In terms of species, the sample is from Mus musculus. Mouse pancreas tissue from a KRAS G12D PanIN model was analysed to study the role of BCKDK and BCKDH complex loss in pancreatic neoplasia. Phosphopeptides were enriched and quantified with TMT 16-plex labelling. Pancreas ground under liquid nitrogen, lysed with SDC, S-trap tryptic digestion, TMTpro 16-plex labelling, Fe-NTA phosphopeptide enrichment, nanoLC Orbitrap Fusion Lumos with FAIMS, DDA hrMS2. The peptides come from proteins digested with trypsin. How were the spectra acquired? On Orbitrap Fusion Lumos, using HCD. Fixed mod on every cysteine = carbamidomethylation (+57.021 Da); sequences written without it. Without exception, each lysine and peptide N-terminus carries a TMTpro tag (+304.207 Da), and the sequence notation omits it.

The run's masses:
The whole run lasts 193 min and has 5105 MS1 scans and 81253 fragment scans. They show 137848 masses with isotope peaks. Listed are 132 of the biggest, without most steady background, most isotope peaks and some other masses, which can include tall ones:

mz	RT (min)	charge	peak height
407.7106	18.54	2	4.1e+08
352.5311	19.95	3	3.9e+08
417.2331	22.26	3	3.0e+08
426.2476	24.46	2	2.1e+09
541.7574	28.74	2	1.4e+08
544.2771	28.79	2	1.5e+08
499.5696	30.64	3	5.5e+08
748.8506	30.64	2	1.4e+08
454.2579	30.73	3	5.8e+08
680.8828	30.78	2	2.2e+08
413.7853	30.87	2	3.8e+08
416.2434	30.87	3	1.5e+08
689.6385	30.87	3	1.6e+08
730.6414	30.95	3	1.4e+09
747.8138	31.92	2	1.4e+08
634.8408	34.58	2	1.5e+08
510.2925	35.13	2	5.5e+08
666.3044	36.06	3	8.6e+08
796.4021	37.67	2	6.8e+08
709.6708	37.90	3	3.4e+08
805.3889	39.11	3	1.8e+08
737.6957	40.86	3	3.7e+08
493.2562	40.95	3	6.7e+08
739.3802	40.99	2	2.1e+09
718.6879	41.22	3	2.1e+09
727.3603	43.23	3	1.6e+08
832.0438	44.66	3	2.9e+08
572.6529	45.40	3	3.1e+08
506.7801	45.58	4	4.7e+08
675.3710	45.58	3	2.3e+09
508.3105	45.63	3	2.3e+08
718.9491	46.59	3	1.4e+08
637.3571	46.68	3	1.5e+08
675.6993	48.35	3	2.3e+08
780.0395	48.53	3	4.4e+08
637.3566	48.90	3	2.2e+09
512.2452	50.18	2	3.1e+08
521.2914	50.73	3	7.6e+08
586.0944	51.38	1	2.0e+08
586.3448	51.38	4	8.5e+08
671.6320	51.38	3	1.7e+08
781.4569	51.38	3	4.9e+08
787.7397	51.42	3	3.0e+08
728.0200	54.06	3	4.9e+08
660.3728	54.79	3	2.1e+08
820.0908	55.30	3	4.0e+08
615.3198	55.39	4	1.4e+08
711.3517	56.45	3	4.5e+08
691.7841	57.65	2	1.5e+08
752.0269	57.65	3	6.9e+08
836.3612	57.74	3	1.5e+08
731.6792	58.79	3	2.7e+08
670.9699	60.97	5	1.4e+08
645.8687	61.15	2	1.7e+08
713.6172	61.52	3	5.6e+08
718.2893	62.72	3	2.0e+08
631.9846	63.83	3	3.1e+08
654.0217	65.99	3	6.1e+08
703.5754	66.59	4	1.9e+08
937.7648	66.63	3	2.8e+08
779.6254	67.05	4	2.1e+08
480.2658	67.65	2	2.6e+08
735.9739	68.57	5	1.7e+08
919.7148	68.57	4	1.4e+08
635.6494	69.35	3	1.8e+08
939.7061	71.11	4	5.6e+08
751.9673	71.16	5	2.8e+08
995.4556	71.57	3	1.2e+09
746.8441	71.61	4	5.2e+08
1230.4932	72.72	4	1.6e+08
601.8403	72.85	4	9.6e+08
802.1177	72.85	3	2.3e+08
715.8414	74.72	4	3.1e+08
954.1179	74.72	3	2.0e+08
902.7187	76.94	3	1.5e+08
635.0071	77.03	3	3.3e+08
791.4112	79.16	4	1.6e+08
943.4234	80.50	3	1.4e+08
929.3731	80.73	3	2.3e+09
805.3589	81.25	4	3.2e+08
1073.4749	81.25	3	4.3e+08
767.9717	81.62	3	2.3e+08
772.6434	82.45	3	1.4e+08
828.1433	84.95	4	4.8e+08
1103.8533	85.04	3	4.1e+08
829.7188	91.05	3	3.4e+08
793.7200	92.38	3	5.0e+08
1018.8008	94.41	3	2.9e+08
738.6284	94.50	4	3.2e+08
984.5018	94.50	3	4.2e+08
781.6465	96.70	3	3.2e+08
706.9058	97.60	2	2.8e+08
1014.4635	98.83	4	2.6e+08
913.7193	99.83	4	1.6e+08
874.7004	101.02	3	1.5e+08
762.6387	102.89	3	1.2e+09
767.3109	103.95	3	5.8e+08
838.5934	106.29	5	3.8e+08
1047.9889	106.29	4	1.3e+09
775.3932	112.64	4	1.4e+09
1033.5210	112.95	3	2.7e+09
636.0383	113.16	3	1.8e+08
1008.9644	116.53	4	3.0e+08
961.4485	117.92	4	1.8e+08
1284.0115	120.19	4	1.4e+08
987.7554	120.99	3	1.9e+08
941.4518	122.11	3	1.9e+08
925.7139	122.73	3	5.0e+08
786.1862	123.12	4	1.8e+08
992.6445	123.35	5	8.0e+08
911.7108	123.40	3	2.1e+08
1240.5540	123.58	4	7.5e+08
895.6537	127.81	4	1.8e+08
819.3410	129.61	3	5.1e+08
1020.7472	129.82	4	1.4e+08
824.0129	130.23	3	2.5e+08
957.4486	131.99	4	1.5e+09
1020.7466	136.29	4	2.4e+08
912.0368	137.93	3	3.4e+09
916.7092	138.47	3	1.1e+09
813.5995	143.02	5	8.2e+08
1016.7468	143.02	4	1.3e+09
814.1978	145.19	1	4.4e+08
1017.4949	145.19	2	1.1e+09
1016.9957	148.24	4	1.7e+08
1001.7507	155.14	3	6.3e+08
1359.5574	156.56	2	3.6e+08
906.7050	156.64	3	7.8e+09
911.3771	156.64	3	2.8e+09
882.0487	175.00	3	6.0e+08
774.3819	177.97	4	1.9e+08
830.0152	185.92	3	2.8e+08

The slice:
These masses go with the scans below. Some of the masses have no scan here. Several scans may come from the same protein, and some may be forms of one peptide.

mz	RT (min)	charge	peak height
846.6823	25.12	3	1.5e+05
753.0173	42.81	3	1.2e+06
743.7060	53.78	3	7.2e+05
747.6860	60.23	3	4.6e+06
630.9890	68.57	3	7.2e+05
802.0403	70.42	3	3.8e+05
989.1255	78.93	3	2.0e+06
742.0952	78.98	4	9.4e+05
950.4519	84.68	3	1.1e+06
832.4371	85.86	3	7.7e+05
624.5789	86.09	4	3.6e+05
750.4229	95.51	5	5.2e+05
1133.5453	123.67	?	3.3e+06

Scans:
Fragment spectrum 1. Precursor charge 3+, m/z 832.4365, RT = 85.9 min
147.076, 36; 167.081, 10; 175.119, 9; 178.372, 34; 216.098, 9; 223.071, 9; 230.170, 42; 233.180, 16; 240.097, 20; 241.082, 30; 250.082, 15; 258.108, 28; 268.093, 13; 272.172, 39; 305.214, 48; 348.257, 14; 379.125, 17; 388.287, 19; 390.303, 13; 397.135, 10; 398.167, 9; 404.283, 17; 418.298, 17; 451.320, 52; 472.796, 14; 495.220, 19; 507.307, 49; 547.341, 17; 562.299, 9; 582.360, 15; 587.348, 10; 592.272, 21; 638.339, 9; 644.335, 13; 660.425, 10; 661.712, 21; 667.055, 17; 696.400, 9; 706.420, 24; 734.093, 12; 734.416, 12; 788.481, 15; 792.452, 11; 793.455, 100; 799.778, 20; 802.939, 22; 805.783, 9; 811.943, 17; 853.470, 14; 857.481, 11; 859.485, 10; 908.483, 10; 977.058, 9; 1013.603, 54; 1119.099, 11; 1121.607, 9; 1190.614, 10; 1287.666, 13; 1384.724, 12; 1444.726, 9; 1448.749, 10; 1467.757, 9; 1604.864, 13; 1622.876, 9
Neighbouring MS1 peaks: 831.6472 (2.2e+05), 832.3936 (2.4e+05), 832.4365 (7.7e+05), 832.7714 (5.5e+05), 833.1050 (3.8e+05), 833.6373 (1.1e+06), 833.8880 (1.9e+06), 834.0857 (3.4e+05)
Leading candidate: IELQRS[+79.9663]PPPNADPNMK (99%)
Labelled peaks: 305.21 intact tag, 390.30 a1, 398.17 PNAD internal, 418.30 b1, 451.32 y1, 472.80 b5(2+), 495.22 PPNAD internal, 507.31 b6-H3PO4(2+), 547.34 b2, 582.36 y2, 592.27 PPPNAD internal, 644.34 y9(2+), 660.43 b3, 696.40 y3, 788.48 b4, 793.46 y4, 799.78 prec-H3PO4(3+), 802.94 b12-H3PO4(2+), 908.48 y5, 1013.60 b6-H3PO4, 1190.61 y8, 1287.67 y9, 1384.72 y10, 1604.86 b12-H3PO4

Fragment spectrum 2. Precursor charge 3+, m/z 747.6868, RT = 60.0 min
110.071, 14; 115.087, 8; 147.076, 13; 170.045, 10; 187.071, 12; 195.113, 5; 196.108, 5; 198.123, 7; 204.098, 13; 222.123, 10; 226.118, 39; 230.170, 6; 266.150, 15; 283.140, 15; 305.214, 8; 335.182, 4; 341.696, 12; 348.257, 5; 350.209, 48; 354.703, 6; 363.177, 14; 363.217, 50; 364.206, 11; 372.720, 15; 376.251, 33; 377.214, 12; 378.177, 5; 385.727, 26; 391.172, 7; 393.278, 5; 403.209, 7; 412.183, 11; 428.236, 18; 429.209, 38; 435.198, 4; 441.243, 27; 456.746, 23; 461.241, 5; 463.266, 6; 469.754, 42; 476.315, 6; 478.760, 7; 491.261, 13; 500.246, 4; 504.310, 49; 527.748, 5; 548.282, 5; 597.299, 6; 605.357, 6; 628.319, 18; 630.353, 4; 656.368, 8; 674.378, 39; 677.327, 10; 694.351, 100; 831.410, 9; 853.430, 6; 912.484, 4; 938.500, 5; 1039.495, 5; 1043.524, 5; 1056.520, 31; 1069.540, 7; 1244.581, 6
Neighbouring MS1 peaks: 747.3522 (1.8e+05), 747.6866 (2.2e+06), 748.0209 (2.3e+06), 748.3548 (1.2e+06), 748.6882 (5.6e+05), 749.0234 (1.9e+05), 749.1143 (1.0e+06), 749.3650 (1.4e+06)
Leading candidate: AQTS[+79.9663]PQGMPQHPPAPQGQ (99%)
Labelled peaks: 110.07 H immonium, 147.08 y1, 187.07 y2-NH3, 195.11 PP internal, 198.12 PQ-CO internal, 204.10 y2, 226.12 PQ internal, 266.15 PPA internal, 283.14 PQG internal, 305.21 intact tag, 348.26 a1, 363.18 PQH internal, 376.25 b1, 403.21 HPPA internal, 412.18 y4-NH3, 429.21 y4, 476.32 a2, 491.26 PPAPQ internal, 500.25 y5, 504.31 b2, 548.28 PPAPQG internal, 597.30 y6, 605.36 b3, 628.32 PQHPPA internal, 674.38 b4-H3PO4, 677.33 y7-NH3, 694.35 y7, 831.41 y8, 1039.50 y10-NH3, 1056.52 y10, 1244.58 y12

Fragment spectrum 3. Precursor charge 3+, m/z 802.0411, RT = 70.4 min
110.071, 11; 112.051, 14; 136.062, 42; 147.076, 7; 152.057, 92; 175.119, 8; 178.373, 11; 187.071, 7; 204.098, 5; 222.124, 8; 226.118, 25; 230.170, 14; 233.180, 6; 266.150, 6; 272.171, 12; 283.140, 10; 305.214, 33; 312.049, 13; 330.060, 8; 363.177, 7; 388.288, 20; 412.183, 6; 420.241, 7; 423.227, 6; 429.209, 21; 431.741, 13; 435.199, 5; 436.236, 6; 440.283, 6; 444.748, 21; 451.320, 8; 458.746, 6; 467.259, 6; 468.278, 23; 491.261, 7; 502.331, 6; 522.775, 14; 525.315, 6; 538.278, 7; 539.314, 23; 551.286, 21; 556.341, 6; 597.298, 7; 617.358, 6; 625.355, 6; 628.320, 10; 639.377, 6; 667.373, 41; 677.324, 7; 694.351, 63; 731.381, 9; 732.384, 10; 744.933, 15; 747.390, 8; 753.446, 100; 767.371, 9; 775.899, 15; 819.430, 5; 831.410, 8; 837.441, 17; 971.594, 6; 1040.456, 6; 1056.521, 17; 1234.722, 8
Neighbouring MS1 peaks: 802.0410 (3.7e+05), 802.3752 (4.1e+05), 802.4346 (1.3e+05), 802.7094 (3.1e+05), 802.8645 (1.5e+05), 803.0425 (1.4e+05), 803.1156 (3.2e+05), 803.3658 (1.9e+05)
Against scan 2, this peptide measures about 163.06 Da heavier. The peaks in common include scan 2's y1, y2, y4, y6, y7, y8 and y10. Moved by the same mass: scan 2's b1 to 539.31 (b2 here), b2 to 667.37 (b3 here).
Leading candidate: YAQTS[+79.9663]PQGMPQHPPAPQGQ (90%) / YAQT[+79.9663]SPQGMPQHPPAPQGQ (10%)
Labelled peaks (best match): 110.07 H immonium, 147.08 y1, 187.07 y2-NH3, 204.10 y2, 266.15 PPA internal, 283.14 PQG internal, 305.21 intact tag, 363.18 PQH internal, 412.18 y4-NH3, 429.21 y4, 440.28 a1, 468.28 b1, 491.26 PPAPQ internal, 539.31 b2, 597.30 y6, 628.32 PQHPPA internal, 639.38 a3, 667.37 b3, 677.32 y7-NH3, 694.35 y7, 831.41 y8, 837.44 b5-H3PO4, 1056.52 y10

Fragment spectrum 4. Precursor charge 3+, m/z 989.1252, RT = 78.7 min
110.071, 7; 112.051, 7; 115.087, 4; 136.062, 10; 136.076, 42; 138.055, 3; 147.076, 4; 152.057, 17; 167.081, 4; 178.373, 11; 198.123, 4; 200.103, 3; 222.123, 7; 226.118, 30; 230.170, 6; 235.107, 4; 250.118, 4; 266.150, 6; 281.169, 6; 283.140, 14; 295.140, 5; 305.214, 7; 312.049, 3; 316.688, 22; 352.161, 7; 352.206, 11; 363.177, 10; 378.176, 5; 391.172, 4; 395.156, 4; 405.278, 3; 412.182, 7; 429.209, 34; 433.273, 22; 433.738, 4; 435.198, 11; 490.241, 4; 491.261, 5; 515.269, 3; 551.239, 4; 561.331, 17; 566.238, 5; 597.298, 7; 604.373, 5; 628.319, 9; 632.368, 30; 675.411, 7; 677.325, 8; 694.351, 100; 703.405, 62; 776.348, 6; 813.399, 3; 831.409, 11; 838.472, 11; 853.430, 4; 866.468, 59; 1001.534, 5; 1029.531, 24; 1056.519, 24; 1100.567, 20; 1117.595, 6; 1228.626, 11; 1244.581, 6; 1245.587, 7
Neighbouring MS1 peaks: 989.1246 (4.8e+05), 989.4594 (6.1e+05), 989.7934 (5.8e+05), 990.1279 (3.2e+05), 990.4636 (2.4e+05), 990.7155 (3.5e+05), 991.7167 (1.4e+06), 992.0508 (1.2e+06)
Relative to scan 3, the neutral mass is about 561.25 Da heavier. The peaks in common include that scan's y1, y4, y6, y7, y8 and y10. Moved by the same mass: that scan's b1 to 1029.53 (b6 here), b2 to 1100.57 (b7 here), b3 to 1228.63 (b8 here).
Leading candidate: QQAAYYAQTS[+79.9663]PQGMPQHPPAPQGQ (85%) / QQAAYYAQT[+79.9663]SPQGMPQHPPAPQGQ (10%)
Labelled peaks (best match): 110.07 H immonium, 136.08 Y immonium, 147.08 y1, 198.12 PQ-CO internal, 200.10 QA internal, 226.12 PQ internal, 235.11 AY internal, 266.15 PPA internal, 283.14 PQG internal, 305.21 intact tag, 363.18 PQH internal, 405.28 a1, 412.18 y4-NH3, 429.21 y4, 433.27 b1, 491.26 PPAPQ internal, 561.33 b2, 597.30 y6, 604.37 a3, 628.32 PQHPPA internal, 632.37 b3, 675.41 a4, 677.33 y7-NH3, 694.35 y7, 703.41 b4, 831.41 y8, 838.47 a5, 866.47 b5, 1001.53 a6, 1029.53 b6, 1056.52 y10, 1100.57 b7, 1228.63 b8, 1244.58 y12, 1245.59 y12 M+1

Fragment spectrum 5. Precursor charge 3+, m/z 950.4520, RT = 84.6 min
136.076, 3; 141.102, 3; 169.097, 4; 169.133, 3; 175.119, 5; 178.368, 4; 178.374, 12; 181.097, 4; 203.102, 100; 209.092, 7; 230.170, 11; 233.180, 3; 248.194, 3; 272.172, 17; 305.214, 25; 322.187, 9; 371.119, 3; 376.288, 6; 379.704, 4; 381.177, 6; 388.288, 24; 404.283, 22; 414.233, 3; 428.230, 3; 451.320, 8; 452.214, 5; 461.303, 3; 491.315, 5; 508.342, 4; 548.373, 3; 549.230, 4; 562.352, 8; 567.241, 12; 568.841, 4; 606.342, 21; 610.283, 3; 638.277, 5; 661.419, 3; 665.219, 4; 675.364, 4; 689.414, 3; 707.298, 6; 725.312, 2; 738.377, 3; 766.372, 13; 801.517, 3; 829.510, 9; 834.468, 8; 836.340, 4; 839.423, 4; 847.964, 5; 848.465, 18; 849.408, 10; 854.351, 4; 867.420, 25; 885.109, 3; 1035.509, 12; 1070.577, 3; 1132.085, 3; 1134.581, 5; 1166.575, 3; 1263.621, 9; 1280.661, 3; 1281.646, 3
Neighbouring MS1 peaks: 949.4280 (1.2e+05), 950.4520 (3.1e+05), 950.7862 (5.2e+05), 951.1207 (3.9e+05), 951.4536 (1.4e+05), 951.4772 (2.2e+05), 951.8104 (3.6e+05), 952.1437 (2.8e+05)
Leading candidate: VSDCTPAVEKPVSDADAS[+79.9663]EPS (55%) / VSDCTPAVEKPVS[+79.9663]DADASEPS (40%)
Labelled peaks (best match): 141.10 PA-CO internal, 169.10 PA internal, 203.10 y2, 305.21 intact tag, 376.29 a1, 404.28 b1, 491.32 b2, 562.35 EK internal, 606.34 b3, 661.42 VEK internal, 738.38 a4, 766.37 b4, 829.51 PAVEK internal, 839.42 a5, 848.47 b10(2+), 849.41 b5-H2O, 867.42 b5, 1035.51 b7, 1134.58 b8, 1263.62 b9

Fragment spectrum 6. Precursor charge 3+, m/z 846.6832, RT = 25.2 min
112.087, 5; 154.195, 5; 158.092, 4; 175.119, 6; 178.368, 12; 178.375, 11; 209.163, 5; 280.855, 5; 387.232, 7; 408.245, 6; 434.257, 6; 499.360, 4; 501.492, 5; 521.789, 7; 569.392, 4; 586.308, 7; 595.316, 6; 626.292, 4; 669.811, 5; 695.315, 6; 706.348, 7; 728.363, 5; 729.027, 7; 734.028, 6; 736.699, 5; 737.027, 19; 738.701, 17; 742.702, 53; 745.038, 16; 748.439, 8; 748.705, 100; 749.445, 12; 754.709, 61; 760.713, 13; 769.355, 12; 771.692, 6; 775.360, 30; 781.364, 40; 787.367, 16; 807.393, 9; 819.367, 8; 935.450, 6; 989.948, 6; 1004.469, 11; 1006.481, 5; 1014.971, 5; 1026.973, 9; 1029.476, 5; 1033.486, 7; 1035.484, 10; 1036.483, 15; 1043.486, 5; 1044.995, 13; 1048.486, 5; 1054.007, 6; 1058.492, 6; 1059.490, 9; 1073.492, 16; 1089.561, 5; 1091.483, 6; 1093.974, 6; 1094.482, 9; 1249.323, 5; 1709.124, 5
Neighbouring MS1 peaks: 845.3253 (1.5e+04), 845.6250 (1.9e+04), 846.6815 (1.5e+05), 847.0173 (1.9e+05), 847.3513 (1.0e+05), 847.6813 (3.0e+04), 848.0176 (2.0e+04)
Leading candidate: none found

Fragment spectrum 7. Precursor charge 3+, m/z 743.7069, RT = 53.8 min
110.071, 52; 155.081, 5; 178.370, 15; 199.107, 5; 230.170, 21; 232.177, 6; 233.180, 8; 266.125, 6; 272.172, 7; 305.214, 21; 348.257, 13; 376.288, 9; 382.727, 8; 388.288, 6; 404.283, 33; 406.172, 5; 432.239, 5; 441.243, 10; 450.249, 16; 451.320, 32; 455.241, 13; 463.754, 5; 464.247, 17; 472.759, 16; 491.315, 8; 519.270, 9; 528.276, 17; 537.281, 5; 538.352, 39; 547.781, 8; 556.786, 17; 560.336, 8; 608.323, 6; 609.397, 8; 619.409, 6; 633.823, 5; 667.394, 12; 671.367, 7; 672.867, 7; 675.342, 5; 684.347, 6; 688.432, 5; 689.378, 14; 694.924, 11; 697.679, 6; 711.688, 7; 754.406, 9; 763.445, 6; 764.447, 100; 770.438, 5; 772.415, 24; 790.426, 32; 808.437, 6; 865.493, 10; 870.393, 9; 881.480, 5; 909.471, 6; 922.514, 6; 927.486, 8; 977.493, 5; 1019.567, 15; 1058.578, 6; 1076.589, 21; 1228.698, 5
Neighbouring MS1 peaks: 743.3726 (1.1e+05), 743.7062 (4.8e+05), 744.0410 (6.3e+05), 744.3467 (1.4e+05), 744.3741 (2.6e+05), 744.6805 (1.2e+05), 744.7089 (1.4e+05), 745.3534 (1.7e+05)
Leading candidate: VSS[+79.9663]ETHQGPGTPESK (95%)
Labelled peaks: 110.07 H immonium, 155.08 GP internal, 199.11 TP internal, 266.13 HQ internal, 305.21 intact tag, 376.29 a1, 382.73 y4(2+), 404.28 b1, 451.32 y1, 464.25 b6-H3PO4(2+), 491.32 b2, 528.28 b7-H3PO4(2+), 538.35 y2, 556.79 b8-H3PO4(2+), 560.34 b3-H3PO4, 633.82 b10-H3PO4(2+), 667.39 y3, 684.35 b11-H3PO4(2+), 689.38 b4-H3PO4, 764.45 y4, 790.43 b5-H3PO4, 865.49 y5, 870.39 b5-H2O, 922.51 y6, 927.49 b6-H3PO4, 1019.57 y7, 1058.58 y8-H2O, 1076.59 y8

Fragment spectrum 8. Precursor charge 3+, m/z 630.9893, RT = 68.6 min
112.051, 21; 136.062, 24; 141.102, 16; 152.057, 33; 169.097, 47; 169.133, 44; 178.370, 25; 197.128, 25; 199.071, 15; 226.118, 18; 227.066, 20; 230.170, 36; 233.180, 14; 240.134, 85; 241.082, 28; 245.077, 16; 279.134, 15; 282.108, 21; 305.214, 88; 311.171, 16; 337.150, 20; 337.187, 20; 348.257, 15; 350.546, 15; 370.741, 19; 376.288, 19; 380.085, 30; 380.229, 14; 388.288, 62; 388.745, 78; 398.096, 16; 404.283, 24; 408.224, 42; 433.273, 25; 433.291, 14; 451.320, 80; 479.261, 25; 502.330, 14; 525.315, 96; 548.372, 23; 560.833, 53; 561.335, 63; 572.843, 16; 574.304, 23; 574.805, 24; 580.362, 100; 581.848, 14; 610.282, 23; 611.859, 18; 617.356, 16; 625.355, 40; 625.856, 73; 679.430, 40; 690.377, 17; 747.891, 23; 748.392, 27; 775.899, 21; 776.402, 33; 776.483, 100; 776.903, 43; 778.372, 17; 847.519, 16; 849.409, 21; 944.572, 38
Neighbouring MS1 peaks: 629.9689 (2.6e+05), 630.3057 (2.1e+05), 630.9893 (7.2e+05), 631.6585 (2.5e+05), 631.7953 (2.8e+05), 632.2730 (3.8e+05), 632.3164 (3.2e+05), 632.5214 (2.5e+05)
Leading candidate: VS[+79.9663]DCTPAVEKP (55%) / VSDCT[+79.9663]PAVEKP (40%)
Labelled peaks (best match): 305.21 intact tag, 376.29 a1, 380.23 y4-NH3(2+), 388.75 y4(2+), 404.28 b1, 548.37 y2, 776.48 y4, 847.52 y5, 849.41 b5-H3PO4, 944.57 y6

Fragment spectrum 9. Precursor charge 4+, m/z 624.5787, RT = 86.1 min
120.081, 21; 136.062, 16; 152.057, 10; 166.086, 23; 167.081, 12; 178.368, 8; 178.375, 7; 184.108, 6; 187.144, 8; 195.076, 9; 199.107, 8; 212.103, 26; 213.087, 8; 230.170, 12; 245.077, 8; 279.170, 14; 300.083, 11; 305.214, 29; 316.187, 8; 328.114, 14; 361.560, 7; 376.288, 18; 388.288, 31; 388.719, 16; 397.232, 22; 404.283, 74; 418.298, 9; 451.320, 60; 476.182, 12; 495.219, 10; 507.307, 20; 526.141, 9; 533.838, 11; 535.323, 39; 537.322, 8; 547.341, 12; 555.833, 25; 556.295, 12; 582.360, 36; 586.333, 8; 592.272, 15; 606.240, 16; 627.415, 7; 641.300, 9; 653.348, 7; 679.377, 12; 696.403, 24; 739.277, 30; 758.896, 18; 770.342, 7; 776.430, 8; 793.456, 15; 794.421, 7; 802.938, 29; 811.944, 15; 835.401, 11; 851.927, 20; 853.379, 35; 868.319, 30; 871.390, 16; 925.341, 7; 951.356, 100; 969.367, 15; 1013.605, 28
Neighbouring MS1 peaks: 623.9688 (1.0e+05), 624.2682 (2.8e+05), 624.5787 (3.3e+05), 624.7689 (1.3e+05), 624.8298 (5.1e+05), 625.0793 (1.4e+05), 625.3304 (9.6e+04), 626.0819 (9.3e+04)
The same neutral mass as scan 1, at another charge and at about the same time. Recurring here: that scan's b1, b2, y1, y2, y3 and y4.
Leading candidate: IELQRS[+79.9663]PPPNADPNMK (99%)
Labelled peaks: 305.21 intact tag, 388.72 y4-NH3(2+), 397.23 y4(2+), 418.30 b1, 451.32 y1, 495.22 PPNAD internal, 507.31 b6-H3PO4(2+), 547.34 b2, 555.83 b7-H3PO4(2+), 556.30 b6(2+), 582.36 y2, 592.27 PPPNAD internal, 653.35 b8(2+), 679.38 y3-NH3, 696.40 y3, 758.90 b10(2+), 776.43 y4-NH3, 793.46 y4, 794.42 b11(2+), 802.94 b12-H3PO4(2+), 851.93 b12(2+), 1013.61 b6-H3PO4

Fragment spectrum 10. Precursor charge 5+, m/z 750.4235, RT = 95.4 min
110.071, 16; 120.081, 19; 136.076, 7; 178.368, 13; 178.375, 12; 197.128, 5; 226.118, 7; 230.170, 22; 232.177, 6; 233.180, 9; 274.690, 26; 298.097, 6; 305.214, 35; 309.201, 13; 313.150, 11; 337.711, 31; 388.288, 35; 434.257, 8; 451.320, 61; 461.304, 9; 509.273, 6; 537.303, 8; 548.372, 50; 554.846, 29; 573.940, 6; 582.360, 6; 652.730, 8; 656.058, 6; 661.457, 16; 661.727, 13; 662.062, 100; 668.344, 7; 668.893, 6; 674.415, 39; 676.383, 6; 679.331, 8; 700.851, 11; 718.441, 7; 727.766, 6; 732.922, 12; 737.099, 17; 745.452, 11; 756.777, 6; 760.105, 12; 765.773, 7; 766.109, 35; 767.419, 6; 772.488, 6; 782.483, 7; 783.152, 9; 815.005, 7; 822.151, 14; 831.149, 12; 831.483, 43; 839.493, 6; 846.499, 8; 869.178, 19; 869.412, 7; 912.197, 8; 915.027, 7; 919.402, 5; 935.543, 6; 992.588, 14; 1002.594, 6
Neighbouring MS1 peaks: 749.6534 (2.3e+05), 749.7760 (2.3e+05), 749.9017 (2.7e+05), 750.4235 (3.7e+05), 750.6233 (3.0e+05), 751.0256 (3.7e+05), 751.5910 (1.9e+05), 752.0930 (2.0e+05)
Leading candidate: ELEKPMQSKPQSPVIQATAGS[+79.9663]PK (99%)
Labelled peaks: 197.13 PV internal, 226.12 PQ internal, 274.69 y2(2+), 305.21 intact tag, 309.20 y3-H3PO4(2+), 313.15 PQS internal, 337.71 y4-H3PO4(2+), 434.26 b1, 451.32 y1, 509.27 PQSPV internal, 548.37 y2, 554.85 b4(2+), 662.06 b9(3+), 668.89 b6(2+), 674.42 y4-H3PO4, 676.38 b3, 732.92 b7(2+), 737.10 b11(3+), 745.45 y5-H3PO4, 766.11 b12(3+), 772.49 LEKP internal, 831.48 b14(3+), 846.50 y6-H3PO4, 869.18 b15(3+), 935.54 b17(3+), 992.59 b9(2+)

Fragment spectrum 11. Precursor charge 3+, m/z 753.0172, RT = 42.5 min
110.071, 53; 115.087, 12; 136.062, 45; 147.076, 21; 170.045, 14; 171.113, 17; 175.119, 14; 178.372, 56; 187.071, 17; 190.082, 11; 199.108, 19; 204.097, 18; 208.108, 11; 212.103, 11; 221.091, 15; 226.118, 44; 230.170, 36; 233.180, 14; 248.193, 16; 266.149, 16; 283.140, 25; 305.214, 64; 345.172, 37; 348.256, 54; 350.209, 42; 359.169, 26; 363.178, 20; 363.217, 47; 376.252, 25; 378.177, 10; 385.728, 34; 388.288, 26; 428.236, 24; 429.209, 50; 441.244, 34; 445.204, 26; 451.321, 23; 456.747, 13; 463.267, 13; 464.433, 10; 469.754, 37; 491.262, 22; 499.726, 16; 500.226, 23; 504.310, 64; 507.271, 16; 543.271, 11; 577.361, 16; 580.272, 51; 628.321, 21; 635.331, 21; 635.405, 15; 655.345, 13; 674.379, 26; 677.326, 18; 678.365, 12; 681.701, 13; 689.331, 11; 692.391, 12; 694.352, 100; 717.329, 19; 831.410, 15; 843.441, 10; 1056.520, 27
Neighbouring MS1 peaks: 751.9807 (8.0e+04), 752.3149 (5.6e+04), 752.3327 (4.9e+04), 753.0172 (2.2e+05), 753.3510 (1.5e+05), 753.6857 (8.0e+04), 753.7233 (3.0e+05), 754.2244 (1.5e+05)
Relative to scan 2, this peptide measures about 15.99 Da heavier. Recurring here: scan 2's b1, b2, y1, y2, y4, y7, y8 and y10.
Leading candidate: AQTS[+79.9663]PQGM[+15.9949]PQHPPAPQGQ (85%) / AQT[+79.9663]SPQGM[+15.9949]PQHPPAPQGQ (10%)
Labelled peaks (best match): 110.07 H immonium, 147.08 y1, 187.07 y2-NH3, 204.10 y2, 266.15 PPA internal, 283.14 PQG internal, 305.21 intact tag, 348.26 a1, 363.18 PQH internal, 376.25 b1, 429.21 y4, 491.26 PPAPQ internal, 504.31 b2, 577.36 a3, 580.27 y6-NH3, 628.32 PQHPPA internal, 674.38 b4-H3PO4, 677.33 y7-NH3, 694.35 y7, 831.41 y8, 1056.52 y10

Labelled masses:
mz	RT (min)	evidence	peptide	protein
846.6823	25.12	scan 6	unlabelled	-
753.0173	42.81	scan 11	AQTS[+79.9663]PQGM[+15.9949]PQHPPAPQGQ (site uncertain)	Fubp1
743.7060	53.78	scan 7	VSS[+79.9663]ETHQGPGTPESK	Numa1
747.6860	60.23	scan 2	AQTS[+79.9663]PQGMPQHPPAPQGQ	Fubp1
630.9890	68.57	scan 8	VS[+79.9663]DCTPAVEKP (site uncertain)	Gorasp2
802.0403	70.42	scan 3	YAQTS[+79.9663]PQGMPQHPPAPQGQ (site uncertain)	Fubp1
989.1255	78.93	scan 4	QQAAYYAQTS[+79.9663]PQGMPQHPPAPQGQ (site uncertain)	Fubp1
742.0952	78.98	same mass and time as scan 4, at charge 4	QQAAYYAQTS[+79.9663]PQGMPQHPPAPQGQ (site uncertain)	Fubp1
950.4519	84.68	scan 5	VSDCTPAVEKPVSDADAS[+79.9663]EPS (site uncertain)	Gorasp2
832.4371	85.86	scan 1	IELQRS[+79.9663]PPPNADPNMK	Fubp1
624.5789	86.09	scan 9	IELQRS[+79.9663]PPPNADPNMK	Fubp1
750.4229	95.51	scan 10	ELEKPMQSKPQSPVIQATAGS[+79.9663]PK	Arfgef2
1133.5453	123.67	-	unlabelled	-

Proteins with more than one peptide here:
- Scans 1, 2, 3, 4, 9 and 11: 4 peptides of Far upstream element-binding protein 1 (Fubp1, A0A0G2JGW9). These scans cover residues 406-421 and 620-643 of its 643 residues.
- Scans 5 and 8: 2 peptides of Golgi reassembly-stacking protein 2 (Gorasp2, Q99JX3). These scans cover residues 431-451 of its 451 residues.